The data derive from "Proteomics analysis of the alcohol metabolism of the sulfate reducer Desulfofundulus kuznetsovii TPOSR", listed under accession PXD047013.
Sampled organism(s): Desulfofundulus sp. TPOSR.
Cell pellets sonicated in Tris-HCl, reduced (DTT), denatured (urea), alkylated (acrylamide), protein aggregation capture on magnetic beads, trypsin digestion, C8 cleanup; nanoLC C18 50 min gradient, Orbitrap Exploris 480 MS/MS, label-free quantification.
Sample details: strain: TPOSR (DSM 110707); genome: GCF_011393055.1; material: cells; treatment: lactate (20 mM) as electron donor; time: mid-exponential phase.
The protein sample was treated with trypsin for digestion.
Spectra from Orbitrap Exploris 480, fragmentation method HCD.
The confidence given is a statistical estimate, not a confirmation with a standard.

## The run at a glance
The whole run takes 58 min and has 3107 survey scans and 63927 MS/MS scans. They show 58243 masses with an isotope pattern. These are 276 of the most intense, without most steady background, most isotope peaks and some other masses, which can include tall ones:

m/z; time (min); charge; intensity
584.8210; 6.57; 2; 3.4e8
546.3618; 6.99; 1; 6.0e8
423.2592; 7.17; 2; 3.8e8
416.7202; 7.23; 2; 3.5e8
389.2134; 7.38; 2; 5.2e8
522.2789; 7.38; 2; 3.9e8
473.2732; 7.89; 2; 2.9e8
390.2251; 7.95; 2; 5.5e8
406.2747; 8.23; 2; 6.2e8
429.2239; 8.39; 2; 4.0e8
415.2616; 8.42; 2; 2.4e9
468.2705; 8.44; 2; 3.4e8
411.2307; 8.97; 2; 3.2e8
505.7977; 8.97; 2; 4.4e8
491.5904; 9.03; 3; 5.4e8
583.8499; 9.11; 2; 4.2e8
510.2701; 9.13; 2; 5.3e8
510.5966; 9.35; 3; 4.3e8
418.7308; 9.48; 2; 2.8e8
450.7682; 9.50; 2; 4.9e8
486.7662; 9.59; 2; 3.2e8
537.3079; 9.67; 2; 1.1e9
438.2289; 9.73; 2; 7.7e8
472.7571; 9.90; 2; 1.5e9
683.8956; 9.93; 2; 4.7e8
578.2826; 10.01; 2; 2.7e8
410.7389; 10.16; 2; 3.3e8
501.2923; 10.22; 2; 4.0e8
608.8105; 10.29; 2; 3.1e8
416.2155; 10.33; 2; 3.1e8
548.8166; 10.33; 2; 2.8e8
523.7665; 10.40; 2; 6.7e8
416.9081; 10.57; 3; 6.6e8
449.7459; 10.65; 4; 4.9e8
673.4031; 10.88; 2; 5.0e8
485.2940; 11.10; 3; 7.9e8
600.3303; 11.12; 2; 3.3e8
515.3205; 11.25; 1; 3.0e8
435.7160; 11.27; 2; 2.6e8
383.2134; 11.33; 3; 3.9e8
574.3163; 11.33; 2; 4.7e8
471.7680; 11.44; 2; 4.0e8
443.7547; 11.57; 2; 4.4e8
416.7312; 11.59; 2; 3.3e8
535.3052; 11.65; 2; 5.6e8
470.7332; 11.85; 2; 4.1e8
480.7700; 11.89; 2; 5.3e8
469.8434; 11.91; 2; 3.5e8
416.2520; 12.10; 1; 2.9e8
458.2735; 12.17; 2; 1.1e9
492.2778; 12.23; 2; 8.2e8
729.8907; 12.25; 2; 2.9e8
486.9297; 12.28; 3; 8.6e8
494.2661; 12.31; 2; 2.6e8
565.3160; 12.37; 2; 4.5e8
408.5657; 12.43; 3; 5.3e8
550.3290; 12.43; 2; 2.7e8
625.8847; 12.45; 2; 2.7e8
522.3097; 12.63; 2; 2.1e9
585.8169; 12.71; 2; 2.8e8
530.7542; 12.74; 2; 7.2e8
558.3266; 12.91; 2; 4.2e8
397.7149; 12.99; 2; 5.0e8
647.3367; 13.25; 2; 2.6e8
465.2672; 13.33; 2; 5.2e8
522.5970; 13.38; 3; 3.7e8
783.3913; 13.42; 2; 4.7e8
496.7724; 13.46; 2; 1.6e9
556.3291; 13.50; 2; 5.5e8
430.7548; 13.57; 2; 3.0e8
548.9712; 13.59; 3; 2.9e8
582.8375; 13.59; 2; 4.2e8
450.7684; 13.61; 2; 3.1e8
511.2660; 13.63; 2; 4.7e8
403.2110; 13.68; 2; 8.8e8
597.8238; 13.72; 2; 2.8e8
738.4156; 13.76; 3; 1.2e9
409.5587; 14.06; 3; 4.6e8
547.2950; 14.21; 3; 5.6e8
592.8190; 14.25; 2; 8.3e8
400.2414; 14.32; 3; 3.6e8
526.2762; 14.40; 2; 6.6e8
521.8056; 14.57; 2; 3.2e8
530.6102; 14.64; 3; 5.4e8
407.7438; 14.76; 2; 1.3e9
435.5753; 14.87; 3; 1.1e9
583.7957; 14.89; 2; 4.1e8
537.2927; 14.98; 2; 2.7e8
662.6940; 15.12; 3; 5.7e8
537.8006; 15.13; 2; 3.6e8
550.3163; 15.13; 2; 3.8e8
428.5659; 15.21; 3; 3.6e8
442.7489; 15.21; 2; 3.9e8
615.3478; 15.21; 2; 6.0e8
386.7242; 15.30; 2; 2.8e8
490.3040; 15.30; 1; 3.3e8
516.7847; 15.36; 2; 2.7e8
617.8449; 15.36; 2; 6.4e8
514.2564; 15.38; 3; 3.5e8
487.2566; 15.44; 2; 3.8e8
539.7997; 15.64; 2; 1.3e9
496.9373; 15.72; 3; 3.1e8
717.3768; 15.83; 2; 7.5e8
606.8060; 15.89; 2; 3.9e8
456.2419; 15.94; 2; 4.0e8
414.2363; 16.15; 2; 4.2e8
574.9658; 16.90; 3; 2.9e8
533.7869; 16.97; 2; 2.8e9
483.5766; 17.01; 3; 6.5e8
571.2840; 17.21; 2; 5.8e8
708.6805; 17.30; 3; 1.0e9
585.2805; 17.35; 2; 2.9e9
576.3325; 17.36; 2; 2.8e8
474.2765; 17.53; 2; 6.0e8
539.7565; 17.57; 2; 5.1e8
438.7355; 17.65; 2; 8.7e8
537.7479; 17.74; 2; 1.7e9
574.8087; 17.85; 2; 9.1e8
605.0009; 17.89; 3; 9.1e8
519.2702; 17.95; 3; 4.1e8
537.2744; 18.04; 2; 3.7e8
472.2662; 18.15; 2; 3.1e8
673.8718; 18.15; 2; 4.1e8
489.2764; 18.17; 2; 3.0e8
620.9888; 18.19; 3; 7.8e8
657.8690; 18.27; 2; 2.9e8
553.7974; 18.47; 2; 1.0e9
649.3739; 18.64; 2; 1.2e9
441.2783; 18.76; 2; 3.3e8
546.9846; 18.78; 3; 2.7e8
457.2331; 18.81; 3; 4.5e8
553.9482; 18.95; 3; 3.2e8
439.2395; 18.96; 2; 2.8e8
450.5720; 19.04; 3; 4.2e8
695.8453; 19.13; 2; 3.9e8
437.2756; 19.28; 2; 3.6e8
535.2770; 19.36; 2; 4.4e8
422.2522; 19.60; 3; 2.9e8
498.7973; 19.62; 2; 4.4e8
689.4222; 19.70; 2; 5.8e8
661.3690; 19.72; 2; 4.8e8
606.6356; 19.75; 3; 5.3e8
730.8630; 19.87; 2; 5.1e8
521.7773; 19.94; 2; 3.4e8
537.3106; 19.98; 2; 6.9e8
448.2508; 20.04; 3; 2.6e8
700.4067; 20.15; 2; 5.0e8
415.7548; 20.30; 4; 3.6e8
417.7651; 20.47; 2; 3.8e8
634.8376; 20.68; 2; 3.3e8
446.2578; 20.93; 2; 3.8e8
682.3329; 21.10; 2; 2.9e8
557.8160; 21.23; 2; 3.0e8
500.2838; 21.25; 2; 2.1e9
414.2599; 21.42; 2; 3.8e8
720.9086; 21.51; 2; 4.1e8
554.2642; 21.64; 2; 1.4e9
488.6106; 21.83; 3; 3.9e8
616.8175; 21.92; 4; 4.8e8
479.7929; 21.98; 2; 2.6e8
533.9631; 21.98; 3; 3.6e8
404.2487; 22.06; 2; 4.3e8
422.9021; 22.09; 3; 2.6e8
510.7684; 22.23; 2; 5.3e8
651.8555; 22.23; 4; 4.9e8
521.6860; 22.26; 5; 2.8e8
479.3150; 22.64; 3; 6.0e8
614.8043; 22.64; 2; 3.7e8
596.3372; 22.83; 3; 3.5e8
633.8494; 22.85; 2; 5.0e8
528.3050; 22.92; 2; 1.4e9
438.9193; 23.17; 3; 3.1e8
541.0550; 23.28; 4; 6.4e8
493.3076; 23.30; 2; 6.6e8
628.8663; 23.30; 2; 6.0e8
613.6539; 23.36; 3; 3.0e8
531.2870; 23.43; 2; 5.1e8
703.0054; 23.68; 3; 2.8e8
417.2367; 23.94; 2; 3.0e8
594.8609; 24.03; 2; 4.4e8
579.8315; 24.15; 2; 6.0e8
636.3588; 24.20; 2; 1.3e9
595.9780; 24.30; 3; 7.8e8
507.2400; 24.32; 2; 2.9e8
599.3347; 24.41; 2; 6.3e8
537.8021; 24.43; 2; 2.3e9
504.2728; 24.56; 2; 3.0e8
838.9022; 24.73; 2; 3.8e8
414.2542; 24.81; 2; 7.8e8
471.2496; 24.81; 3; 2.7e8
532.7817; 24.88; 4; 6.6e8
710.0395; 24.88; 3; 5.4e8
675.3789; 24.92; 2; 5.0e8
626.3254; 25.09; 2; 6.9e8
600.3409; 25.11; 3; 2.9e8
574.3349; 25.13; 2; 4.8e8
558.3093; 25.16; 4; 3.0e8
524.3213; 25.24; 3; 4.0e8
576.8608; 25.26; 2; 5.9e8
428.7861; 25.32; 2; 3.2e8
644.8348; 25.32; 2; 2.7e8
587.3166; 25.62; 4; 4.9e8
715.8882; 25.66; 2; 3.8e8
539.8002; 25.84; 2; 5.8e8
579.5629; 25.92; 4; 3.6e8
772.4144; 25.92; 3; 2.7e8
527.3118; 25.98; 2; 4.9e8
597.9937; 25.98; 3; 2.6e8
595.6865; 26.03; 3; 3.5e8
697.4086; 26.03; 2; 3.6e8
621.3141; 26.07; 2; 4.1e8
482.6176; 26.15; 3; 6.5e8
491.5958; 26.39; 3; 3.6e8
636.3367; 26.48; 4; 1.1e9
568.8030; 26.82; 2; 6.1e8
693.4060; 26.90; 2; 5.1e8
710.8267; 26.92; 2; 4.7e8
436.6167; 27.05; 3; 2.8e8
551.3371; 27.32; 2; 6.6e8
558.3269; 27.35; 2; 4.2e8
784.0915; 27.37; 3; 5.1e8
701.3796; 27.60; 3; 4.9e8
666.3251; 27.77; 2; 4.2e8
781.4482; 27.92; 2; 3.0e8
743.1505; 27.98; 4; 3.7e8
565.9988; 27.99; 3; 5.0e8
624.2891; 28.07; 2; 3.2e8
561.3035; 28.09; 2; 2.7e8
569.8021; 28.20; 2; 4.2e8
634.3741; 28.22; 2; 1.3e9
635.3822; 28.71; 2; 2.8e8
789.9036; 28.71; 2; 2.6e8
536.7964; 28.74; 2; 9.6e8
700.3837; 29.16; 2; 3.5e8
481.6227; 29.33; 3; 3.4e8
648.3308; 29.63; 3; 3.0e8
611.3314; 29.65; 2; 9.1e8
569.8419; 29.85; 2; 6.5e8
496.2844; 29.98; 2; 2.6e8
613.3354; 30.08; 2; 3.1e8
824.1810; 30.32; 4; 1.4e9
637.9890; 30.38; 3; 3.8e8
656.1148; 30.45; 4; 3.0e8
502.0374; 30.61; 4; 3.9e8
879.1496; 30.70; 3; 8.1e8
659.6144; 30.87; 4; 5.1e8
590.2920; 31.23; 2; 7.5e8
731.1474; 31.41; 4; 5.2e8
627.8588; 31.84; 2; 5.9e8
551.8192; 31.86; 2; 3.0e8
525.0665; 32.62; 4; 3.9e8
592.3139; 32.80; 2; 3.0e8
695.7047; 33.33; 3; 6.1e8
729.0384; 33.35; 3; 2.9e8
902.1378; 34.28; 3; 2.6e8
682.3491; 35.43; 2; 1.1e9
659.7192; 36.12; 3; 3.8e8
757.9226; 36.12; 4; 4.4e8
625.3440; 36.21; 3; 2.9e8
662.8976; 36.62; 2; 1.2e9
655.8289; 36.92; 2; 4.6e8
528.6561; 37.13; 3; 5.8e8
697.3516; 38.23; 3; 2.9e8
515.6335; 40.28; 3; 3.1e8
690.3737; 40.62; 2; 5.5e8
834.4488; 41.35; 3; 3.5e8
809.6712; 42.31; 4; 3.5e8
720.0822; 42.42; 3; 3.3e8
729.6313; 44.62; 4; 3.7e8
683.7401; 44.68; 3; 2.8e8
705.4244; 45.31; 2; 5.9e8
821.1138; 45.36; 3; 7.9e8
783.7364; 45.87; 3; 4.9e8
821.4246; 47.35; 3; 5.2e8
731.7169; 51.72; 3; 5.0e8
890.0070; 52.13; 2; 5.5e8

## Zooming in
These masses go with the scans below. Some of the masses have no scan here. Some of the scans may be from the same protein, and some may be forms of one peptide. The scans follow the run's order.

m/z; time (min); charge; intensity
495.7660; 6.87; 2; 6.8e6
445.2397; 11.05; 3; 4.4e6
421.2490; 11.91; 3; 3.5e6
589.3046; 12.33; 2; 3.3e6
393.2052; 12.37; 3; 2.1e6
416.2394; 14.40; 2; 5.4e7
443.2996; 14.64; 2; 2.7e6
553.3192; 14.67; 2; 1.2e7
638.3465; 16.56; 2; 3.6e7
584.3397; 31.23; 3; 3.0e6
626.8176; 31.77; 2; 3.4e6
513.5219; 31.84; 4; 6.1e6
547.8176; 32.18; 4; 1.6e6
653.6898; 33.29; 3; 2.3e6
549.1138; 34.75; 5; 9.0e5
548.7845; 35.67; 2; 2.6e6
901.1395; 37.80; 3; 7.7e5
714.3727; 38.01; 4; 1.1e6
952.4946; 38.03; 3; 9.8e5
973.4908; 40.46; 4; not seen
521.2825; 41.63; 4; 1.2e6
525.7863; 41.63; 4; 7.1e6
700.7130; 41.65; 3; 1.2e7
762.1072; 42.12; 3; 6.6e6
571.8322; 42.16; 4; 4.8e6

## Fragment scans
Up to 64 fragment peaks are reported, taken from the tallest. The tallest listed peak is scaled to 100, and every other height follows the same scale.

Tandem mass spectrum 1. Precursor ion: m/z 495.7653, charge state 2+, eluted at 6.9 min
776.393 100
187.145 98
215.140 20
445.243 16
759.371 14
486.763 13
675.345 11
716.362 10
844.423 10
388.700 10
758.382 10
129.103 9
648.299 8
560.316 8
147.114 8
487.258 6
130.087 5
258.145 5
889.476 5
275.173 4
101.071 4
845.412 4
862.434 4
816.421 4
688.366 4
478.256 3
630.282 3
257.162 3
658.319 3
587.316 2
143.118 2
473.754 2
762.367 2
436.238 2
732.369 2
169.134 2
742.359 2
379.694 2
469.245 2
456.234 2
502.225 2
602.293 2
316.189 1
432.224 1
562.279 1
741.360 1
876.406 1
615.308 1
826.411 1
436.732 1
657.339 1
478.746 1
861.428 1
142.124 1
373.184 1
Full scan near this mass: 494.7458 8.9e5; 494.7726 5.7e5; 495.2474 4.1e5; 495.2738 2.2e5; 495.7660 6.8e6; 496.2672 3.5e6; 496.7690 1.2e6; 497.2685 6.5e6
Fragment ions: 147.11 = y(1) | 275.17 = y(2) | 560.32 = y(4) | 675.35 = y(5) | 776.39 = y(6) | 388.70 = y(6)^2 | 889.48 = y(7) | 445.24 = y(7)^2 | 215.14 = b(2) | 316.19 = b(3) | 587.32 = b(5) | 716.36 = b(6) | 844.42 = b(7) | 129.10 = y(1)-H2O | 130.09 = y(1)-NH3 | 257.16 = y(2)-H2O | 258.15 = y(2)-NH3 | 657.34 = y(5)-H2O | 658.32 = y(5)-NH3 | 758.38 = y(6)-H2O | 759.37 = y(6)-NH3 | 379.69 = y(6)-H2O^2 | 436.24 = y(7)-H2O^2 | 436.73 = y(7)-NH3^2 | 826.41 = b(7)-H2O | 187.15 = a(2) | 688.37 = a(6) | 816.42 = a(7) | 486.76 = parent-H2O^2 | 487.26 = parent-NH3^2 | 373.18 = internal TDR | 502.23 = internal TDRE | 101.07 = Imm-Q
Peptide call: TLTDREQK (99%)

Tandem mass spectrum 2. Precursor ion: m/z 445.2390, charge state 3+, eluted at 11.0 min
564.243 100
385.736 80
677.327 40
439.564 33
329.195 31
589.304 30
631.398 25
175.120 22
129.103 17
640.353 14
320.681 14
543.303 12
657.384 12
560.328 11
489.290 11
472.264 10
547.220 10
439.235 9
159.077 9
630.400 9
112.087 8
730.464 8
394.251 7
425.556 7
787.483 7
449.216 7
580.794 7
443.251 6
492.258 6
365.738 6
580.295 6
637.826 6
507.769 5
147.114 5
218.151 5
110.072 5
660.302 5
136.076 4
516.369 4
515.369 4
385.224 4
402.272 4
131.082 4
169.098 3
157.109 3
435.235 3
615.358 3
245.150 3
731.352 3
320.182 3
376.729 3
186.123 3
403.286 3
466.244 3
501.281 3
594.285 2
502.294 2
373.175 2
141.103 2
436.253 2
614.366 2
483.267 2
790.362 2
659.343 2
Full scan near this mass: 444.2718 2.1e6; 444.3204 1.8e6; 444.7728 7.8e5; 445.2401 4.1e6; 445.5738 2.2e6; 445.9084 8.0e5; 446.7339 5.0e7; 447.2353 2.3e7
Fragment ions: 175.12 = y(1) | 489.29 = y(4) | 245.15 = y(4)^2 | 560.33 = y(5) | 657.38 = y(6) | 329.20 = y(6)^2 | 385.74 = y(7)^2 | 443.25 = y(8)^2 | 507.77 = y(9)^2 | 589.30 = y(10)^2 | 449.22 = b(3) | 564.24 = b(4) | 677.33 = b(5) | 580.30 = b(10)^2 | 157.11 = y(1)-H2O | 472.26 = y(4)-NH3 | 543.30 = y(5)-NH3 | 640.35 = y(6)-NH3 | 320.68 = y(6)-NH3^2 | 376.73 = y(7)-H2O^2 | 580.79 = y(10)-NH3^2 | 547.22 = b(4)-NH3 | 660.30 = b(5)-NH3 | 439.24 = parent-H2O^3 | 439.56 = parent-NH3^3 | 131.08 = internal AS-CO | 141.10 = internal PA-CO | 159.08 = internal AS | 169.10 = internal PA | 483.27 = internal PASAR | 112.09 = Imm-R-NH3 | 136.08 = Imm-Y
Peptide call: RYEDLPASARR (99%)

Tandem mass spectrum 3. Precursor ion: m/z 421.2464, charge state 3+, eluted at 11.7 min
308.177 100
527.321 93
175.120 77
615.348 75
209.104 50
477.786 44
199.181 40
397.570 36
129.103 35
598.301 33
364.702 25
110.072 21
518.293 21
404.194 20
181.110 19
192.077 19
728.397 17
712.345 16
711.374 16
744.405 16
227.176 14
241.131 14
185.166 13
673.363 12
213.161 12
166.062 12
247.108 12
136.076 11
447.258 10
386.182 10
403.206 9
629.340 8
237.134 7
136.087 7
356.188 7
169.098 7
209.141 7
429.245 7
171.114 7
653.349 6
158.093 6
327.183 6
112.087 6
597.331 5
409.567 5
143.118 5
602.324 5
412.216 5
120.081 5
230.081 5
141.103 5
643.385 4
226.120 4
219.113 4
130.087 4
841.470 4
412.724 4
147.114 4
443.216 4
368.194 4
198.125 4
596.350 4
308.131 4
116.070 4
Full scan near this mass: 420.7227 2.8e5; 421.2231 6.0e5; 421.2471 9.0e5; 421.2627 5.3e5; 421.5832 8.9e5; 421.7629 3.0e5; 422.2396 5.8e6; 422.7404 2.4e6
Fragment ions: 175.12 = y(1) | 728.40 = y(5) | 364.70 = y(5)^2 | 477.79 = y(7)^2 | 527.32 = y(8)^2 | 397.57 = y(9)^3 | 209.10 = b(2) | 158.09 = y(1)-NH3 | 711.37 = y(5)-NH3 | 356.19 = y(5)-NH3^2 | 181.11 = a(2) | 185.17 = internal VI-CO | 199.18 = internal IL-CO | 209.14 = internal HV-CO | 213.16 = internal VI | 227.18 = internal IL | 237.13 = internal HV | 110.07 = Imm-H | 112.09 = Imm-R-NH3 | 136.08 = Imm-Y
Peptide call: AHVILPYHRR (70%)

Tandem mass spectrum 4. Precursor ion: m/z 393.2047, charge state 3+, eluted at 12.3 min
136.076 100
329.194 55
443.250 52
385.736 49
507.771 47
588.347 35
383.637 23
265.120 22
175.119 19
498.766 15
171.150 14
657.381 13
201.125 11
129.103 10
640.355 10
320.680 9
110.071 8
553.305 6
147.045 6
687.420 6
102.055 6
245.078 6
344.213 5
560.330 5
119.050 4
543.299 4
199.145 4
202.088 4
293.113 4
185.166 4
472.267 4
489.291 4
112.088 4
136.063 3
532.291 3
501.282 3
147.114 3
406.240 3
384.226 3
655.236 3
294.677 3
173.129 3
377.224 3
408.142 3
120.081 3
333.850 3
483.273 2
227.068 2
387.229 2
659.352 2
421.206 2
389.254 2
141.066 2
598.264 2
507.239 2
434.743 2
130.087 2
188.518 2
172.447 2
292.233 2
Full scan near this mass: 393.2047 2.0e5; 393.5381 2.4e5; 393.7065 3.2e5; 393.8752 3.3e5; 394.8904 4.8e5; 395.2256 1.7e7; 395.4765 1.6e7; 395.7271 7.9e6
Against scan 2, the neutral mass is about 156.10 Da lighter. The peaks in common include that scan's y(1), y(4), y(5), y(6), y(6)^2, y(7)^2, y(8)^2 and y(9)^2. Shifted by that mass: that scan's b(3) to 293.11 (b(2) here), b(4) to 408.14 (b(3) here).
Fragment ions: 175.12 = y(1) | 489.29 = y(4) | 560.33 = y(5) | 657.38 = y(6) | 329.19 = y(6)^2 | 385.74 = y(7)^2 | 443.25 = y(8)^2 | 507.77 = y(9)^2 | 293.11 = b(2) | 408.14 = b(3) | 472.27 = y(4)-NH3 | 543.30 = y(5)-NH3 | 640.36 = y(6)-NH3 | 320.68 = y(6)-NH3^2 | 377.22 = y(7)-NH3^2 | 498.77 = y(9)-H2O^2 | 265.12 = a(2) | 227.07 = internal ED-H2O | 245.08 = internal ED | 483.27 = internal PASAR | 102.06 = Imm-E | 112.09 = Imm-R-NH3 | 136.08 = Imm-Y
Peptide call: YEDLPASARR (99%)

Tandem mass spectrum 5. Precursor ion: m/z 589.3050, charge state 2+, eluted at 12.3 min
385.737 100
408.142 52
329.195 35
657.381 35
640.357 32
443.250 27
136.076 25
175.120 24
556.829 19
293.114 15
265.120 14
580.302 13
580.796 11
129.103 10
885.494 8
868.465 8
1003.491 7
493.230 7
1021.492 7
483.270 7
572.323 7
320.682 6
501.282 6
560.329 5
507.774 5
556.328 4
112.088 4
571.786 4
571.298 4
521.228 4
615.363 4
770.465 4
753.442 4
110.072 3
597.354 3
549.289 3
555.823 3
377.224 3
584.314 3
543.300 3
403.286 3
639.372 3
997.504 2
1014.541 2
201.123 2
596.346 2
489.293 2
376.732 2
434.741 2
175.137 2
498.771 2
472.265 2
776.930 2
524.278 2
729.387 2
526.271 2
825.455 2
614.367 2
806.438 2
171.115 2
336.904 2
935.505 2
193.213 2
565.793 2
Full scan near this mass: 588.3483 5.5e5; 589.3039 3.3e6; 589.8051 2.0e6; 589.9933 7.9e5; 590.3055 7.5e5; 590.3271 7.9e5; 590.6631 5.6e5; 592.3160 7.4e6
Same neutral mass as scan 4, at another charge and at about the same time. The peaks in common include scan 4's y(1), y(4), y(5), y(6), y(6)^2, y(7)^2, y(8)^2 and y(9)^2.
Fragment ions: 175.12 = y(1) | 489.29 = y(4) | 560.33 = y(5) | 657.38 = y(6) | 329.20 = y(6)^2 | 770.47 = y(7) | 385.74 = y(7)^2 | 885.49 = y(8) | 443.25 = y(8)^2 | 1014.54 = y(9) | 507.77 = y(9)^2 | 293.11 = b(2) | 408.14 = b(3) | 521.23 = b(4) | 1003.49 = b(9) | 472.27 = y(4)-NH3 | 543.30 = y(5)-NH3 | 639.37 = y(6)-H2O | 640.36 = y(6)-NH3 | 320.68 = y(6)-NH3^2 | 753.44 = y(7)-NH3 | 376.73 = y(7)-H2O^2 | 377.22 = y(7)-NH3^2 | 868.47 = y(8)-NH3 | 434.74 = y(8)-NH3^2 | 997.50 = y(9)-NH3 | 498.77 = y(9)-H2O^2 | 265.12 = a(2) | 493.23 = a(4) | 580.30 = parent-H2O^2 | 580.80 = parent-NH3^2 | 483.27 = internal PASAR | 112.09 = Imm-R-NH3 | 136.08 = Imm-Y
Peptide call: YEDLPASARR (99%)

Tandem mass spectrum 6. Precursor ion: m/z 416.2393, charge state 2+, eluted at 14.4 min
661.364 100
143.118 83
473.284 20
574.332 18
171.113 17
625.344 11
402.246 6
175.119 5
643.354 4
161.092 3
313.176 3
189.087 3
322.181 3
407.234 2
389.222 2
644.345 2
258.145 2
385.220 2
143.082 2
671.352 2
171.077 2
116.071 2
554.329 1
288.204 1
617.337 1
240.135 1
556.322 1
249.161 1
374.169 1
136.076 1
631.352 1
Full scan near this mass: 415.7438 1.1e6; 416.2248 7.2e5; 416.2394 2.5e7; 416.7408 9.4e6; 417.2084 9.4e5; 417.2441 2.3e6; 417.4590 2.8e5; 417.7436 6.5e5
Fragment ions: 175.12 = y(1) | 288.20 = y(2) | 402.25 = y(3) | 473.28 = y(4) | 574.33 = y(5) | 661.36 = y(6) | 171.11 = b(2) | 258.15 = b(3) | 385.22 = y(3)-NH3 | 556.32 = y(5)-H2O | 643.35 = y(6)-H2O | 322.18 = y(6)-H2O^2 | 240.14 = b(3)-H2O | 143.12 = a(2) | 407.23 = parent-H2O^2 | 161.09 = internal ST-CO | 171.08 = internal ST-H2O | 189.09 = internal ST | 374.17 = internal STAN
Peptide call: GISTANLR (98%)

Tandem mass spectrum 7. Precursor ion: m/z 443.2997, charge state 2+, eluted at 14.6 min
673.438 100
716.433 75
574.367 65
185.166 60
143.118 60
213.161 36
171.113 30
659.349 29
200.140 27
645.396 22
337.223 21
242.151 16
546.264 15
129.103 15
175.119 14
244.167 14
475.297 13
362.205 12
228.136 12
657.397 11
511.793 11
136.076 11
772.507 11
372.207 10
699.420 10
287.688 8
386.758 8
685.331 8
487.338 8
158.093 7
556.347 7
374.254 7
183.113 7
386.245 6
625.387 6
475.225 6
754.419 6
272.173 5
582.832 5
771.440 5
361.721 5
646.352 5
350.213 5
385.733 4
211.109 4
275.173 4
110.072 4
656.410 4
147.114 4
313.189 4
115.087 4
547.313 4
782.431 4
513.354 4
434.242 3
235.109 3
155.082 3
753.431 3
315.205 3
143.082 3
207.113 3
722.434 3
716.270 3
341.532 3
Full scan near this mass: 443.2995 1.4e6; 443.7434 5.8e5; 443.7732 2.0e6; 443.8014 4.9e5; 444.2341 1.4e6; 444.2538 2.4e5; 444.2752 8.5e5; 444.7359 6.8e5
Fragment ions: 175.12 = y(1) | 374.25 = y(3) | 487.34 = y(4) | 574.37 = y(5) | 287.69 = y(5)^2 | 673.44 = y(6) | 337.22 = y(6)^2 | 772.51 = y(7) | 386.76 = y(7)^2 | 213.16 = b(2) | 158.09 = y(1)-NH3 | 656.41 = y(6)-NH3 | 185.17 = a(2) | 200.14 = internal AK
Peptide call: LVVSIAKR (99%)
Likely also present: AVAAVISGAK, 2+, precursor 443.77. Ions: 147.11 = y(1) | 171.11 = b(2) | 242.15 = b(3) | 275.17 = y(3) | 313.19 = b(4) | 362.21 = y(4) | 645.40 = y(7) | 716.43 = y(8)

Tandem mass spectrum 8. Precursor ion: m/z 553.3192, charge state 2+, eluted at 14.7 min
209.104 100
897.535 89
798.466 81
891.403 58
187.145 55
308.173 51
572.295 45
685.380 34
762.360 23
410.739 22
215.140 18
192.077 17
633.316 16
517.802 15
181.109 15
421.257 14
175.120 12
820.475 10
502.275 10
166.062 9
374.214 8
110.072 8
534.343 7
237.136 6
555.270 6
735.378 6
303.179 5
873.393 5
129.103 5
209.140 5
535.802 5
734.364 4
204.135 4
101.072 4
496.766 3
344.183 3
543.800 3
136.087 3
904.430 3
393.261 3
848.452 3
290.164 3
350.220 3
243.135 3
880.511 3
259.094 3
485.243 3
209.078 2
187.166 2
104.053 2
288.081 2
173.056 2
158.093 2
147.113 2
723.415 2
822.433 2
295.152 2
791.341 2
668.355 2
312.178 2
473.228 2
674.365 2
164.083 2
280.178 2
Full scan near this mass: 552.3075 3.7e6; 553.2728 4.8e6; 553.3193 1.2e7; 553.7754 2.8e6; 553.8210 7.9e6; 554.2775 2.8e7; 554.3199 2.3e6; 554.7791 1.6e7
Fragment ions: 175.12 = y(1) | 312.18 = y(2) | 572.30 = y(4) | 685.38 = y(5) | 798.47 = y(6) | 897.54 = y(7) | 517.80 = y(8)^2 | 209.10 = b(2) | 308.17 = b(3) | 421.26 = b(4) | 534.34 = b(5) | 158.09 = y(1)-NH3 | 295.15 = y(2)-NH3 | 555.27 = y(4)-NH3 | 668.36 = y(5)-NH3 | 880.51 = y(7)-NH3 | 290.16 = b(3)-H2O | 181.11 = a(2) | 280.18 = a(3) | 393.26 = a(4) | 209.14 = internal HV-CO | 237.14 = internal HV | 350.22 = internal HVI | 110.07 = Imm-H
Peptide call: AHVILPYHR (99%)
Likely also present: TLEEMQAGAR, 2+, precursor 553.27. Ions: 215.14 = b(2) | 303.18 = y(3) | 344.18 = b(3) | 374.21 = y(4) | 473.23 = b(4) | 502.28 = y(5) | 633.32 = y(6) | 762.36 = y(7) | 891.40 = y(8)

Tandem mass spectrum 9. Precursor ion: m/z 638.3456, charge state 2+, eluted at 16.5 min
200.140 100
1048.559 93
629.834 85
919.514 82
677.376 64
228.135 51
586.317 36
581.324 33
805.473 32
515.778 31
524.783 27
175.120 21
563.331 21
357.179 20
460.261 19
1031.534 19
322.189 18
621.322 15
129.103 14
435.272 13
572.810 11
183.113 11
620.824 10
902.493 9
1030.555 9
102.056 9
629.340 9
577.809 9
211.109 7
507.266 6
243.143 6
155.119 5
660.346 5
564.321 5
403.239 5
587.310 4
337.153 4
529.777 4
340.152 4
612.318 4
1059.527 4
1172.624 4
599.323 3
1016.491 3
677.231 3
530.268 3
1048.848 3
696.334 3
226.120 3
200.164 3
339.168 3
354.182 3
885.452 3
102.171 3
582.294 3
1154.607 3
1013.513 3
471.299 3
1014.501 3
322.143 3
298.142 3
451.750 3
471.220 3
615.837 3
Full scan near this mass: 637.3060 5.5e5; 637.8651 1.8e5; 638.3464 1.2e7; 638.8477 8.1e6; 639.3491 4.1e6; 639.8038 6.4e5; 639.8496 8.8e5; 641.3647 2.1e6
Fragment ions: 175.12 = y(1) | 322.19 = y(2) | 435.27 = y(3) | 563.33 = y(4) | 677.38 = y(5) | 805.47 = y(6) | 403.24 = y(6)^2 | 919.51 = y(7) | 460.26 = y(7)^2 | 1048.56 = y(8) | 524.78 = y(8)^2 | 581.32 = y(9)^2 | 228.14 = b(2) | 357.18 = b(3) | 471.22 = b(4) | 599.32 = b(5) | 660.35 = y(5)-NH3 | 902.49 = y(7)-NH3 | 451.75 = y(7)-NH3^2 | 1030.56 = y(8)-H2O | 1031.53 = y(8)-NH3 | 515.78 = y(8)-H2O^2 | 572.81 = y(9)-NH3^2 | 211.11 = b(2)-NH3 | 339.17 = b(3)-H2O | 340.15 = b(3)-NH3 | 582.29 = b(5)-NH3 | 696.33 = b(6)-NH3 | 200.14 = a(2) | 629.34 = parent-H2O^2 | 629.83 = parent-NH3^2 | 102.06 = Imm-E
Peptide call: NLENKNQLFR (99%)

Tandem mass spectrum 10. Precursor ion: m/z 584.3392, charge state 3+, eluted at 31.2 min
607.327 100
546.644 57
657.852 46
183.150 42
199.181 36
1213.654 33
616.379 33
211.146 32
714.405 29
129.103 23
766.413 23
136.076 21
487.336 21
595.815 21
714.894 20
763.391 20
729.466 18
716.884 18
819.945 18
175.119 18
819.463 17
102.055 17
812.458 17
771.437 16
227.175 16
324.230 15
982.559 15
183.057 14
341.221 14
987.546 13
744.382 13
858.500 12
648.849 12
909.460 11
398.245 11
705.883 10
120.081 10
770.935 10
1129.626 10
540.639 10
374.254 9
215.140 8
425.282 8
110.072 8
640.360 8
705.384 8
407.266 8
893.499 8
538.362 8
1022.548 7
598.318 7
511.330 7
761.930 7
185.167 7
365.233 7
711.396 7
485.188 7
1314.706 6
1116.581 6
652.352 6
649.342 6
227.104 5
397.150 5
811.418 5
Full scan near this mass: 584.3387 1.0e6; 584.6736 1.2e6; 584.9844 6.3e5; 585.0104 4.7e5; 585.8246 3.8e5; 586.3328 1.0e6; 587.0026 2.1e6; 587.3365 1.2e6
Fragment ions: 175.12 = y(1) | 374.25 = y(3) | 487.34 = y(4) | 616.38 = y(5) | 729.47 = y(6) | 365.23 = y(6)^2 | 858.50 = y(7) | 987.55 = y(8) | 1116.58 = y(9) | 1213.65 = y(10) | 607.33 = y(10)^2 | 1314.71 = y(11) | 657.85 = y(11)^2 | 770.94 = y(13)^2 | 819.46 = y(14)^2 | 546.64 = y(14)^3 | 211.15 = b(2) | 324.23 = b(3) | 538.36 = b(5) | 893.50 = b(8) | 1022.55 = b(9) | 598.32 = y(10)-H2O^2 | 648.85 = y(11)-H2O^2 | 649.34 = y(11)-NH3^2 | 705.38 = y(12)-H2O^2 | 705.88 = y(12)-NH3^2 | 761.93 = y(13)-H2O^2 | 183.15 = a(2) | 199.18 = internal LL-CO | 215.14 = internal LT | 227.10 = internal PE | 227.18 = internal LL | 485.19 = internal PEEE | 102.06 = Imm-E | 771.44 = y(13)^2 M+1
Peptide call: IPLLTPEEEIELAKR (99%)

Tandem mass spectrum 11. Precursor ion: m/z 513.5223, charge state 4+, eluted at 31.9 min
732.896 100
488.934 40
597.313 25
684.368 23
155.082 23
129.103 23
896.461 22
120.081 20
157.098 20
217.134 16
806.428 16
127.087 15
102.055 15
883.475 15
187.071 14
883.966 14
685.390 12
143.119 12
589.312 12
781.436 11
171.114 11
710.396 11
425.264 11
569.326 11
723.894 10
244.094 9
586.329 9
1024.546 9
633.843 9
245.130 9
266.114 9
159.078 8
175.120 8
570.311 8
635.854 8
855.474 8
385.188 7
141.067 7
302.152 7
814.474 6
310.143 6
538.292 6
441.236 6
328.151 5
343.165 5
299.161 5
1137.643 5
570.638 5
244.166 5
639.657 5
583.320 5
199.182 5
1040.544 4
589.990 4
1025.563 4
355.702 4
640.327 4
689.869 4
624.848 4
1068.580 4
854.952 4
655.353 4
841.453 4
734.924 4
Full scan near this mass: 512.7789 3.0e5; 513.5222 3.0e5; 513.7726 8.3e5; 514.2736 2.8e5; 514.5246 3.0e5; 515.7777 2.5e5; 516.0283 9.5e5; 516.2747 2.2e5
Fragment ions: 175.12 = y(1) | 425.26 = y(3) | 597.31 = y(5) | 299.16 = y(5)^2 | 710.40 = y(6) | 355.70 = y(6)^2 | 781.44 = y(7) | 896.46 = y(8) | 1024.55 = y(9) | 1137.64 = y(10) | 569.33 = y(10)^2 | 633.84 = y(11)^2 | 684.37 = y(12)^2 | 732.90 = y(13)^2 | 488.93 = y(13)^3 | 806.43 = y(14)^2 | 854.95 = y(15)^2 | 570.31 = y(15)^3 | 883.48 = y(16)^2 | 589.31 = y(16)^3 | 157.10 = b(2) | 343.17 = b(4) | 624.85 = y(11)-H2O^2 | 723.89 = y(13)-H2O^2 | 129.10 = a(2) | 127.09 = internal GP-CO | 143.12 = internal LG-CO | 155.08 = internal GP | 159.08 = internal GE-CO | 171.11 = internal LG | 187.07 = internal GE | 217.13 = internal PF-CO | 244.09 = internal GEG | 245.13 = internal PF | 302.15 = internal GPF | 310.14 = internal PTE-H2O | 328.15 = internal PTE | 441.24 = internal PTEL | 102.06 = Imm-E | 120.08 = Imm-F
Peptide call: VGEGPFPTELKDALGDHIR (99%)

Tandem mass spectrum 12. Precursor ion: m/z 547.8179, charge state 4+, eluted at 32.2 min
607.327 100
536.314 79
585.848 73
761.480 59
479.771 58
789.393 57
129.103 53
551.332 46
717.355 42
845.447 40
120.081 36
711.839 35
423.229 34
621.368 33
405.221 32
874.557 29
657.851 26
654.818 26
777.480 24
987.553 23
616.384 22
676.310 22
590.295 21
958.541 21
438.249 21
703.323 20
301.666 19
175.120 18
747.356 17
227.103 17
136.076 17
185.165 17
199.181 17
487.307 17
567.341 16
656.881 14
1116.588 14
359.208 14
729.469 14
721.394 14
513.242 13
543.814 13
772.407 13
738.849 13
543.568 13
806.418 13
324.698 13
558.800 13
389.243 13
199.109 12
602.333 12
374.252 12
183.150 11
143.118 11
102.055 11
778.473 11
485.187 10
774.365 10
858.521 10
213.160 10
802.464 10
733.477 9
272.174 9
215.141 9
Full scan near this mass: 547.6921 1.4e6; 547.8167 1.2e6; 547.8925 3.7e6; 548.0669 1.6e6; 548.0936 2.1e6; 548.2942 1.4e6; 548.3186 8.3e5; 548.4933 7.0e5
Relative to scan 10, the neutral mass is about 437.25 Da heavier. Shared peaks include scan 10's y(1), y(3), y(5), y(6), y(8), y(9), y(10)^2 and y(11)^2. Moved by the same mass: scan 10's b(3) to 761.48 (b(7) here).
Fragment ions: 175.12 = y(1) | 374.25 = y(3) | 616.38 = y(5) | 729.47 = y(6) | 858.52 = y(7) | 987.55 = y(8) | 1116.59 = y(9) | 558.80 = y(9)^2 | 607.33 = y(10)^2 | 405.22 = y(10)^3 | 657.85 = y(11)^2 | 438.25 = b(4) | 551.33 = b(5) | 324.70 = b(6)^2 | 761.48 = b(7) | 874.56 = b(8) | 656.88 = b(12)-H2O^2 | 721.39 = b(13)-H2O^2 | 733.48 = a(7) | 543.57 = parent-NH3^4 | 102.06 = Imm-E | 543.81 = parent-NH3^4 M+1
Peptide call: [-18.0106]-EIGRIPLLTPEEEIELAKR (70%)

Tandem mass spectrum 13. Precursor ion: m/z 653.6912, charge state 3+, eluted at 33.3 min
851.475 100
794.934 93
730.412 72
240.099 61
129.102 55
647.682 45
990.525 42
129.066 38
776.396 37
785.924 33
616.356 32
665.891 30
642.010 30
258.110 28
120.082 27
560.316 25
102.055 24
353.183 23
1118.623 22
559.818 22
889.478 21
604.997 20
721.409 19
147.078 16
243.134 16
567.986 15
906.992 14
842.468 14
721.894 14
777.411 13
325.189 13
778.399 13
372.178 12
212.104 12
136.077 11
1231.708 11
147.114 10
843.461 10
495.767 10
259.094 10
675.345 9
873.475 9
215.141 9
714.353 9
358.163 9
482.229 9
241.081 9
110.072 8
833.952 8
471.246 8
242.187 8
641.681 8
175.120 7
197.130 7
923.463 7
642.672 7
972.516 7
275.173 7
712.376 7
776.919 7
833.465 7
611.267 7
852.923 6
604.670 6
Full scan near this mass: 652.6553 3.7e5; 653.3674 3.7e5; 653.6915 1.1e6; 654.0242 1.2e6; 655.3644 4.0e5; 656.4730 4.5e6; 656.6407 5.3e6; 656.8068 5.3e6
Relative to scan 1, the neutral mass is about 968.54 Da heavier. Shared peaks include scan 1's y(1), y(2), y(4), y(5), y(6) and y(7).
Fragment ions: 147.11 = y(1) | 275.17 = y(2) | 560.32 = y(4) | 675.35 = y(5) | 776.40 = y(6) | 889.48 = y(7) | 990.53 = y(8) | 495.77 = y(8)^2 | 1118.62 = y(9) | 559.82 = y(9)^2 | 1231.71 = y(10) | 616.36 = y(10)^2 | 665.89 = y(11)^2 | 730.41 = y(12)^2 | 794.93 = y(13)^2 | 851.48 = y(14)^2 | 567.99 = y(14)^3 | 258.11 = b(2) | 129.10 = y(1)-H2O | 972.52 = y(8)-H2O | 721.41 = y(12)-H2O^2 | 721.89 = y(12)-NH3^2 | 785.92 = y(13)-H2O^2 | 842.47 = y(14)-H2O^2 | 906.99 = y(15)-NH3^2 | 240.10 = b(2)-H2O | 241.08 = b(2)-NH3 | 353.18 = b(3)-H2O | 482.23 = b(4)-H2O | 611.27 = b(5)-H2O | 102.06 = a(1) | 647.68 = parent-H2O^3 | 197.13 = internal TL-H2O | 215.14 = internal TL | 242.19 = internal LK | 243.13 = internal LE | 259.09 = internal EE | 358.16 = internal EEV | 372.18 = internal LEE | 471.25 = internal LEEV
Peptide call: EQLEEVLKTLTDREQK (90%)

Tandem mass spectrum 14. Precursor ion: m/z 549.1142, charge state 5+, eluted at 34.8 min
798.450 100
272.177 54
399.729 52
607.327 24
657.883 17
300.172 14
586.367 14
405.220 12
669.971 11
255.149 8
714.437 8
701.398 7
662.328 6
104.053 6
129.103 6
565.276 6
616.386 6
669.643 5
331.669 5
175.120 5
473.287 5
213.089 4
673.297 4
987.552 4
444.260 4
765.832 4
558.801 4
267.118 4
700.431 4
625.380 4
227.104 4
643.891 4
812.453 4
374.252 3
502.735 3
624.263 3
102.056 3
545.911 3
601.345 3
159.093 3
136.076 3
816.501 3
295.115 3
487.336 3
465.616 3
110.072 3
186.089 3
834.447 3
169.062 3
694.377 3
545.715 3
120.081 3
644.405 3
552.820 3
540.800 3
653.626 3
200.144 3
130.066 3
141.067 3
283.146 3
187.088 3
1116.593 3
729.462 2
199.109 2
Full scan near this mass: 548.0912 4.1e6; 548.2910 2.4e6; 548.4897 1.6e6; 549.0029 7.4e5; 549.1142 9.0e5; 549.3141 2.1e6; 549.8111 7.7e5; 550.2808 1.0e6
Relative to scan 10, this peptide measures about 990.54 Da heavier. The peaks in common include that scan's y(1), y(3), y(4), y(5), y(6), y(8), y(9) and y(10)^2.
Fragment ions: 175.12 = y(1) | 374.25 = y(3) | 487.34 = y(4) | 616.39 = y(5) | 729.46 = y(6) | 987.55 = y(8) | 1116.59 = y(9) | 558.80 = y(9)^2 | 607.33 = y(10)^2 | 405.22 = y(10)^3 | 295.12 = b(2) | 552.82 = b(9)^2 | 601.35 = b(10)^2 | 657.88 = b(11)^2 | 714.44 = b(12)^2 | 267.12 = a(2) | 545.72 = parent-NH3^5 | 102.06 = Imm-E | 104.05 = Imm-M | 136.08 = Imm-Y | 545.91 = parent-NH3^5 M+1
Peptide call: MYLKEIGRIPLLTPEEEIELAKR (99%)
Likely also present: WIPDLGGLAR, 2+, precursor 549.31. Ions: 300.17 = b(2) | 473.29 = y(5) | 586.37 = y(6) | 701.40 = y(7) | 798.45 = y(8)

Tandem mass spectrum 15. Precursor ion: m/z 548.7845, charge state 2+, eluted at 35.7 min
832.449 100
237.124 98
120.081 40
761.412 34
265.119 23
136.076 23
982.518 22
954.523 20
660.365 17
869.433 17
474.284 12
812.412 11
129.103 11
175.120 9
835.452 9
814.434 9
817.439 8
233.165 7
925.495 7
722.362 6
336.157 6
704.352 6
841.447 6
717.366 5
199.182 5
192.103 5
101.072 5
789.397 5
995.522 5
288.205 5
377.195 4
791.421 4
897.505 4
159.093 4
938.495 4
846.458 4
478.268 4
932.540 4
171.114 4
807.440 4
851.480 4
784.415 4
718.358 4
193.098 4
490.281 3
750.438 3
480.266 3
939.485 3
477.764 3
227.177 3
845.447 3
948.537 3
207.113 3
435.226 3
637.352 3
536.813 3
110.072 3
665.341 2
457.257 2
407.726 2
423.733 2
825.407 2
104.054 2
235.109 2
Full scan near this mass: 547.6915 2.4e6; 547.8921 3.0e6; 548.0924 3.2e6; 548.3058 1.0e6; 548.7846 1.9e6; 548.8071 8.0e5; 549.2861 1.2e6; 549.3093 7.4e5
Fragment ions: 175.12 = y(1) | 288.21 = y(2) | 474.28 = y(3) | 660.37 = y(4) | 761.41 = y(5) | 832.45 = y(6) | 995.52 = y(7) | 265.12 = b(2) | 336.16 = b(3) | 457.26 = y(3)-NH3 | 814.43 = y(6)-H2O | 407.73 = y(6)-H2O^2 | 237.12 = a(2) | 207.11 = internal YA-CO | 235.11 = internal YA | 136.08 = Imm-Y | 159.09 = Imm-W
Peptide call: TYATWWIR (99%)

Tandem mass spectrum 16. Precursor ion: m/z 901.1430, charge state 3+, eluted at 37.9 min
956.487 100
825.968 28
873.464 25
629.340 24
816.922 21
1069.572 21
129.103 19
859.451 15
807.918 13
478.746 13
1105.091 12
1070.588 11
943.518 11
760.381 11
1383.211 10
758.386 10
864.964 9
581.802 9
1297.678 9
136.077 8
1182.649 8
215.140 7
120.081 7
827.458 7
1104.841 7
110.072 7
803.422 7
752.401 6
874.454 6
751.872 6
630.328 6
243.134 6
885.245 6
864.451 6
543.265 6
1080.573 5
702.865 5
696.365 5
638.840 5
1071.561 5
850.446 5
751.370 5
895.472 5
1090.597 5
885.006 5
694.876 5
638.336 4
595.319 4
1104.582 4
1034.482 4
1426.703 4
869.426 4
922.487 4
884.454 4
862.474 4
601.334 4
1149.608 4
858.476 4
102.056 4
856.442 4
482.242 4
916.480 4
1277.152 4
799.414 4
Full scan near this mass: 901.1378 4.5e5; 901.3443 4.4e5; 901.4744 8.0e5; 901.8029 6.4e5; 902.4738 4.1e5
Fragment ions: 482.24 = y(4) | 595.32 = y(5) | 956.49 = y(8) | 478.75 = y(8)^2 | 1069.57 = y(9) | 1182.65 = y(10) | 1297.68 = y(11) | 1426.70 = y(12) | 243.13 = b(2) | 543.27 = b(4) | 758.39 = b(6) | 1034.48 = b(8) | 581.80 = b(9)^2 | 638.34 = b(10)^2 | 702.87 = b(11)^2 | 760.38 = b(12)^2 | 816.92 = b(13)^2 | 873.46 = b(14)^2 | 1071.56 = y(18)-NH3^2 | 869.43 = b(7)-H2O | 629.34 = b(10)-H2O^2 | 751.37 = b(12)-H2O^2 | 751.87 = b(12)-NH3^2 | 807.92 = b(13)-H2O^2 | 864.45 = b(14)-H2O^2 | 102.06 = a(1) | 215.14 = a(2) | 895.47 = parent-NH3^3 | 110.07 = Imm-H | 120.08 = Imm-F | 136.08 = Imm-Y | 638.84 = b(10)^2 M+1
Peptide call: EIYHSKEFKLEDILPTYLSYGR (90%)

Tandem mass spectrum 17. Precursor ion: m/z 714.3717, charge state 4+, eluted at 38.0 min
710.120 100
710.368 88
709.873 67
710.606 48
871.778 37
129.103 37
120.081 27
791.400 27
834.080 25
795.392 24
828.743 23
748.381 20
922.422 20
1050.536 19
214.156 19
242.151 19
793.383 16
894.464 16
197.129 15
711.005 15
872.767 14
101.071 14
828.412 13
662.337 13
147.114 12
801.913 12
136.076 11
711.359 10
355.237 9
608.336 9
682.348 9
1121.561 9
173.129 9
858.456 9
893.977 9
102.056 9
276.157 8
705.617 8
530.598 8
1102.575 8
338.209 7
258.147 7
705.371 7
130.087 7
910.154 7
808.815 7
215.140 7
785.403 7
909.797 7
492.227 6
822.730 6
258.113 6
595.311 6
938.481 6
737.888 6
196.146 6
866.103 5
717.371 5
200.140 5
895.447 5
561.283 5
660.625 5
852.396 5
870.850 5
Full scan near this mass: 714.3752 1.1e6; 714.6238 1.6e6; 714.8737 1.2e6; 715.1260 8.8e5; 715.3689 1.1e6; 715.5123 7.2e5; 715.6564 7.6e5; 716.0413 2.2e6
Fragment ions: 147.11 = y(1) | 276.16 = y(2) | 492.23 = y(4) | 662.34 = y(6) | 793.38 = y(7) | 922.42 = y(8) | 1121.56 = y(10) | 561.28 = y(10)^2 | 682.35 = y(12)^2 | 795.39 = y(14)^2 | 530.60 = y(14)^3 | 748.38 = y(20)^3 | 791.40 = y(21)^3 | 834.08 = y(22)^3 | 871.78 = y(23)^3 | 242.15 = b(2) | 355.24 = b(3) | 129.10 = y(1)-H2O | 130.09 = y(1)-NH3 | 258.15 = y(2)-H2O | 338.21 = b(3)-NH3 | 595.31 = b(5)-NH3 | 737.89 = b(13)-NH3^2 | 801.91 = b(14)-H2O^2 | 858.46 = b(15)-H2O^2 | 893.98 = b(16)-H2O^2 | 894.46 = b(16)-NH3^2 | 101.07 = a(1) | 214.16 = a(2) | 709.87 = parent-H2O^4 | 710.12 = parent-NH3^4 | 200.14 = internal AK | 102.06 = Imm-E | 710.37 = parent-NH3^4 M+1
Peptide call: QLLQELGREPTPEEIAKEMGISEEK (99%)

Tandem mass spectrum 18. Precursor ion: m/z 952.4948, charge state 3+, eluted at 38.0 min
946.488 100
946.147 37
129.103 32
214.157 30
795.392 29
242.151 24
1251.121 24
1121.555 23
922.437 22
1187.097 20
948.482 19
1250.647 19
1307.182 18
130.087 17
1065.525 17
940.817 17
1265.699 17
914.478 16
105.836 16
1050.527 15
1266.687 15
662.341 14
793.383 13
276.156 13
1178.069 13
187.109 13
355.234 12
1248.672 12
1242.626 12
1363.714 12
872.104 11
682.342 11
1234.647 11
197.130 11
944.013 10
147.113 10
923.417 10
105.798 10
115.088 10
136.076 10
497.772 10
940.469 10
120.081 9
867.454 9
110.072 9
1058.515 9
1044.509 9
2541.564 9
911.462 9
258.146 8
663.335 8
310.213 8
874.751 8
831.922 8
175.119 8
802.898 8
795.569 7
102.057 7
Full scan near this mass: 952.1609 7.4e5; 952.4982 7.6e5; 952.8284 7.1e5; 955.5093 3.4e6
Fragment ions: 147.11 = y(1) | 276.16 = y(2) | 662.34 = y(6) | 793.38 = y(7) | 922.44 = y(8) | 1050.53 = y(9) | 1121.56 = y(10) | 1234.65 = y(11) | 682.34 = y(12)^2 | 795.39 = y(14)^2 | 1065.53 = y(19)^2 | 1250.65 = y(22)^2 | 1307.18 = y(23)^2 | 1363.71 = y(24)^2 | 242.15 = b(2) | 355.23 = b(3) | 1265.70 = b(11) | 867.45 = b(15)^2 | 129.10 = y(1)-H2O | 130.09 = y(1)-NH3 | 258.15 = y(2)-H2O | 1178.07 = y(21)-NH3^2 | 1248.67 = b(11)-NH3 | 214.16 = a(2) | 946.15 = parent-H2O^3 | 946.49 = parent-NH3^3 | 102.06 = Imm-E
Peptide call: QLLQELGREPTPEEIAKEMGISEEK as its M+1 isotope (99%)

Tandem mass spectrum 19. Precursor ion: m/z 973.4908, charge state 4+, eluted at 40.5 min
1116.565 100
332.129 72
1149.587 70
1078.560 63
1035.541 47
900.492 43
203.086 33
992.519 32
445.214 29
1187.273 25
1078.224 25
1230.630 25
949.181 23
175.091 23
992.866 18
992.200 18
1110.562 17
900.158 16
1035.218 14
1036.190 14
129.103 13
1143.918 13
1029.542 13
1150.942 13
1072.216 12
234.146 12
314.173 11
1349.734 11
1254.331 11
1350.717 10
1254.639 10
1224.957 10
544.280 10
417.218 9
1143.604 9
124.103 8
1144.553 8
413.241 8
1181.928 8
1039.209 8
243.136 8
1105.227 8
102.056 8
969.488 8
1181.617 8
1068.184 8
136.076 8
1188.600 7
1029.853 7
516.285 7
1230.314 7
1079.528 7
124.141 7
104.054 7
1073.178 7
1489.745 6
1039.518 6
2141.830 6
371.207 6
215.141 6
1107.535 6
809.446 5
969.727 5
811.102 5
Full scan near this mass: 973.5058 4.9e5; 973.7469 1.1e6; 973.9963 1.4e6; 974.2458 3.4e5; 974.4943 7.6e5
Fragment ions: 234.15 = y(2) | 371.21 = y(3) | 811.10 = y(19)^3 | 1349.73 = y(22)^2 | 900.16 = y(22)^3 | 949.18 = y(23)^3 | 992.20 = y(24)^3 | 1035.22 = y(25)^3 | 1078.22 = y(26)^3 | 1116.57 = y(27)^3 | 1149.59 = y(28)^3 | 1187.27 = y(29)^3 | 1230.31 = y(30)^3 | 203.09 = b(2) | 332.13 = b(3) | 445.21 = b(4) | 544.28 = b(5) | 1039.21 = b(26)^3 | 129.10 = y(1)-H2O | 175.09 = a(2) | 417.22 = a(4) | 516.29 = a(5) | 215.14 = internal EL-CO | 243.14 = internal EL | 314.17 = internal AEL | 413.24 = internal AELV | 102.06 = Imm-E | 104.05 = Imm-M | 136.08 = Imm-Y | 900.49 = y(22)^3 M+1 | 1078.56 = y(26)^3 M+1
Peptide call: MAELVDEEEFPGLLERNLENKNQLFREIYHSK (90%)

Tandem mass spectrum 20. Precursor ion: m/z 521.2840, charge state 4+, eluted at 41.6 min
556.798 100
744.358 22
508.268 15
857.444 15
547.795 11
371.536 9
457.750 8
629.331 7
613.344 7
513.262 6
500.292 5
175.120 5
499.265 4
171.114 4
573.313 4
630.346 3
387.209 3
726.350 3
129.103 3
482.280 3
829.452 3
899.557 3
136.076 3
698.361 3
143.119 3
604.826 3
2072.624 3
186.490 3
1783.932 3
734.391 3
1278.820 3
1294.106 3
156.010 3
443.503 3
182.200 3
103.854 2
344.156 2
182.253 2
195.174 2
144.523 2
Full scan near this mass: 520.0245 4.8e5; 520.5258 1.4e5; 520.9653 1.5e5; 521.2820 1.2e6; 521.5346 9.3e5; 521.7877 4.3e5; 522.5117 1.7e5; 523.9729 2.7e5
Fragment ions: 175.12 = y(1) | 457.75 = y(7)^2 | 508.27 = y(8)^2 | 556.80 = y(9)^2 | 371.54 = y(9)^3 | 613.34 = y(10)^2 | 387.21 = b(3) | 500.29 = b(4) | 629.33 = b(5) | 744.36 = b(6) | 857.44 = b(7) | 734.39 = y(6)-NH3 | 499.27 = y(8)-H2O^2 | 547.80 = y(9)-H2O^2 | 604.83 = y(10)-NH3^2 | 482.28 = b(4)-H2O | 726.35 = b(6)-H2O | 829.45 = a(7) | 136.08 = Imm-Y
Peptide call: [-18.0106]-EFKLEDILPTYLSYGRR (75%)

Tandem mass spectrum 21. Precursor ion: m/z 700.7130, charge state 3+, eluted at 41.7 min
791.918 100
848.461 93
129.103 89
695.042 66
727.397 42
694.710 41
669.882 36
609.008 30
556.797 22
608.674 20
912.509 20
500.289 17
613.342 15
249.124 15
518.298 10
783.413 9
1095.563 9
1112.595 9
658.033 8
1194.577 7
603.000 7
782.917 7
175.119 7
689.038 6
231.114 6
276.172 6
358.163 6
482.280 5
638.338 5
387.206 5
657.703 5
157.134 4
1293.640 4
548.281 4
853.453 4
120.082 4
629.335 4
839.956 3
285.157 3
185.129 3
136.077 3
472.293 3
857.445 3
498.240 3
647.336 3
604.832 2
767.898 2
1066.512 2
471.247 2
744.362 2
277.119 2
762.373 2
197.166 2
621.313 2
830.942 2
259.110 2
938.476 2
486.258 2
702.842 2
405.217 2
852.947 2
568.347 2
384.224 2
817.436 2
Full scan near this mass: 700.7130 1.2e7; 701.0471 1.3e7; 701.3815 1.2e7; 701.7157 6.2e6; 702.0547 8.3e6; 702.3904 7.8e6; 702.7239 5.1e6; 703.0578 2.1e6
Fragment ions: 175.12 = y(1) | 638.34 = y(5) | 1112.60 = y(9) | 556.80 = y(9)^2 | 613.34 = y(10)^2 | 669.88 = y(11)^2 | 727.40 = y(12)^2 | 791.92 = y(13)^2 | 848.46 = y(14)^2 | 912.51 = y(15)^2 | 608.67 = y(15)^3 | 277.12 = b(2) | 405.22 = b(3) | 518.30 = b(4) | 647.34 = b(5) | 762.37 = b(6) | 621.31 = y(5)-NH3 | 1095.56 = y(9)-NH3 | 548.28 = y(9)-NH3^2 | 604.83 = y(10)-NH3^2 | 782.92 = y(13)-H2O^2 | 783.41 = y(13)-NH3^2 | 839.96 = y(14)-NH3^2 | 259.11 = b(2)-H2O | 387.21 = b(3)-H2O | 500.29 = b(4)-H2O | 629.34 = b(5)-H2O | 744.36 = b(6)-H2O | 857.45 = b(7)-H2O | 486.26 = b(8)-NH3^2 | 249.12 = a(2) | 694.71 = parent-H2O^3 | 695.04 = parent-NH3^3 | 276.17 = internal FK | 358.16 = internal LED | 471.25 = internal LEDI | 120.08 = Imm-F | 136.08 = Imm-Y | 609.01 = y(15)^3 M+1
Peptide call: EFKLEDILPTYLSYGRR (99%)
Likely also present: LAGGVAVIQVGAATETEMKEK, 3+, precursor 701.38. Ions: 185.13 = b(2) | 568.35 = b(7) | 1066.51 = y(9) | 1194.58 = y(11) | 1293.64 = y(12)

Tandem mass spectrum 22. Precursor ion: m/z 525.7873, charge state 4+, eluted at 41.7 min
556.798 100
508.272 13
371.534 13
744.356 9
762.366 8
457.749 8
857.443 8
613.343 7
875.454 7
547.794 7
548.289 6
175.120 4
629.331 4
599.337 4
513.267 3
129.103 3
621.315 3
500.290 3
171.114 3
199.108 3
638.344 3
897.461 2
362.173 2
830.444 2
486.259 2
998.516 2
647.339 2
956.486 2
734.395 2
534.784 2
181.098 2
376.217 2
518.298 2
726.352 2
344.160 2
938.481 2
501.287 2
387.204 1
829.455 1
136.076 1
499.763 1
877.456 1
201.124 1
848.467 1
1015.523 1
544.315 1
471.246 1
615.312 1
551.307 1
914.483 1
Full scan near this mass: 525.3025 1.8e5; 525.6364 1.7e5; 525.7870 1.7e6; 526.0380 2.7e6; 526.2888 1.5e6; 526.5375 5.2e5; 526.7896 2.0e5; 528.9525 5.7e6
Same neutral mass as scan 21, at another charge and at about the same time. Recurring here: scan 21's b(4), b(5), b(6), y(1), y(5), y(9)^2, y(10)^2 and y(14)^2.
Fragment ions: 175.12 = y(1) | 551.31 = y(4) | 638.34 = y(5) | 376.22 = y(6)^2 | 914.48 = y(7) | 457.75 = y(7)^2 | 1015.52 = y(8) | 508.27 = y(8)^2 | 556.80 = y(9)^2 | 371.53 = y(9)^3 | 613.34 = y(10)^2 | 848.47 = y(14)^2 | 518.30 = b(4) | 647.34 = b(5) | 762.37 = b(6) | 875.45 = b(7) | 621.32 = y(5)-NH3 | 734.40 = y(6)-NH3 | 897.46 = y(7)-NH3 | 998.52 = y(8)-NH3 | 499.76 = y(8)-NH3^2 | 547.79 = y(9)-H2O^2 | 548.29 = y(9)-NH3^2 | 387.20 = b(3)-H2O | 500.29 = b(4)-H2O | 629.33 = b(5)-H2O | 744.36 = b(6)-H2O | 857.44 = b(7)-H2O | 486.26 = b(8)-NH3^2 | 534.78 = b(9)-NH3^2 | 171.11 = internal PT-CO | 181.10 = internal PT-H2O | 199.11 = internal PT | 201.12 = internal LS | 344.16 = internal PTY-H2O | 362.17 = internal PTY | 471.25 = internal LEDI | 136.08 = Imm-Y
Peptide call: EFKLEDILPTYLSYGRR (99%)

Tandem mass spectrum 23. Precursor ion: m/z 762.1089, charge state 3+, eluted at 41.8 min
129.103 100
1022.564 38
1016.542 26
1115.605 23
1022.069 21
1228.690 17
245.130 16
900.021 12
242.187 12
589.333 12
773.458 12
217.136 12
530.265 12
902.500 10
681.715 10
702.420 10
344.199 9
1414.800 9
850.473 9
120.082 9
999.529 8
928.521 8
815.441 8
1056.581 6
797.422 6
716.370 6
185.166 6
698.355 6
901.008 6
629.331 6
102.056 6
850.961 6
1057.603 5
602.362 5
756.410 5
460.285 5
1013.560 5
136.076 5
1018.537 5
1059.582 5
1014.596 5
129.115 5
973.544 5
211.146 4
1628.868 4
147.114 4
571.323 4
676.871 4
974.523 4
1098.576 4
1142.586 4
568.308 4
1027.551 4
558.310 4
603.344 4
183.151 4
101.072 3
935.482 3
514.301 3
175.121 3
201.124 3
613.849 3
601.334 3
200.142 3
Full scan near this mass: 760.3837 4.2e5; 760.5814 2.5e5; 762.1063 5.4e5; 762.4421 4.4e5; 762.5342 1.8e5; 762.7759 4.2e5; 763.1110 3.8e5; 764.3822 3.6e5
Fragment ions: 147.11 = y(1) | 460.29 = y(4) | 589.33 = y(5) | 702.42 = y(6) | 773.46 = y(7) | 902.50 = y(8) | 1016.54 = y(9) | 1115.61 = y(10) | 558.31 = y(10)^2 | 1228.69 = y(11) | 1414.80 = y(13) | 850.47 = y(16)^2 | 973.54 = y(18)^2 | 1022.07 = y(19)^2 | 681.72 = y(19)^3 | 242.19 = b(2) | 129.10 = y(1)-H2O | 571.32 = y(5)-H2O | 999.53 = y(9)-NH3 | 1098.58 = y(10)-NH3 | 1013.56 = y(19)-NH3^2 | 344.20 = internal PFV | 530.27 = internal PFVAD | 629.33 = internal PFVADV | 101.07 = Imm-Q | 102.06 = Imm-E | 120.08 = Imm-F | 1022.56 = y(19)^2 M+1
Peptide call: LKPFVADVSVIVNEAIEQGKK (99%)

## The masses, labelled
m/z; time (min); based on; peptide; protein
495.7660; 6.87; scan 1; TLTDREQK; sigA
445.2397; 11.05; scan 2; RYEDLPASARR; purA
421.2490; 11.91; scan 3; AHVILPYHRR (uncertain); purA, if the peptide is right
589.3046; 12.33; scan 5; YEDLPASARR; purA
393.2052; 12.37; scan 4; YEDLPASARR; purA
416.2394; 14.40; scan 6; GISTANLR; purA
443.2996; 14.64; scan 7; LVVSIAKR; sigA
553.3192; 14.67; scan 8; AHVILPYHR; purA
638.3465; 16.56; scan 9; NLENKNQLFR; purA
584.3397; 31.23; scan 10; IPLLTPEEEIELAKR; sigA
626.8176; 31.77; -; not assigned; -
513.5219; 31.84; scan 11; VGEGPFPTELKDALGDHIR; purA
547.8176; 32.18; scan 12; [-18.0106]-EIGRIPLLTPEEEIELAKR (uncertain); sigA, if the peptide is right
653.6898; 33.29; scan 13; EQLEEVLKTLTDREQK; sigA
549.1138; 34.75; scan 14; MYLKEIGRIPLLTPEEEIELAKR; sigA
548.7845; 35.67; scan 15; TYATWWIR; sigA
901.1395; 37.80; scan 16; EIYHSKEFKLEDILPTYLSYGR; purA
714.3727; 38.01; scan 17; QLLQELGREPTPEEIAKEMGISEEK; sigA
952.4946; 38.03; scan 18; QLLQELGREPTPEEIAKEMGISEEK as its M+1 isotope; sigA
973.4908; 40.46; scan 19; MAELVDEEEFPGLLERNLENKNQLFREIYHSK; purA
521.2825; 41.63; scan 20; [-18.0106]-EFKLEDILPTYLSYGRR (uncertain); purA, if the peptide is right
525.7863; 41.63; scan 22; EFKLEDILPTYLSYGRR; purA
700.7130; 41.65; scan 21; EFKLEDILPTYLSYGRR; purA
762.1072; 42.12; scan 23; LKPFVADVSVIVNEAIEQGKK; purA
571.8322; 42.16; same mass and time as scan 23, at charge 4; LKPFVADVSVIVNEAIEQGKK; purA

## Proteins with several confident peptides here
- Scans 1, 7, 10, 13, 14, 15, 17 and 18: 7 peptides of RNA polymerase sigma factor SigA (sigA, A0A1M6A647, Desulfofundulus thermosubterraneus). These scans cover residues 96-118, 137-144, 180-187, 220-244 and 293-308 of its 363 residues. Scan 12 may belong here too.
- Scans 2, 4, 5, 6, 8, 9, 11, 16, 19, 21, 22 and 23: 10 peptides of Adenylosuccinate synthetase (purA, A0A1M6D4E7, Desulfofundulus thermosubterraneus). These scans cover residues 90-97, 102-110, 147-216, 272-290 and 385-395 of its 427 residues. Scans 3 and 20 may belong here too.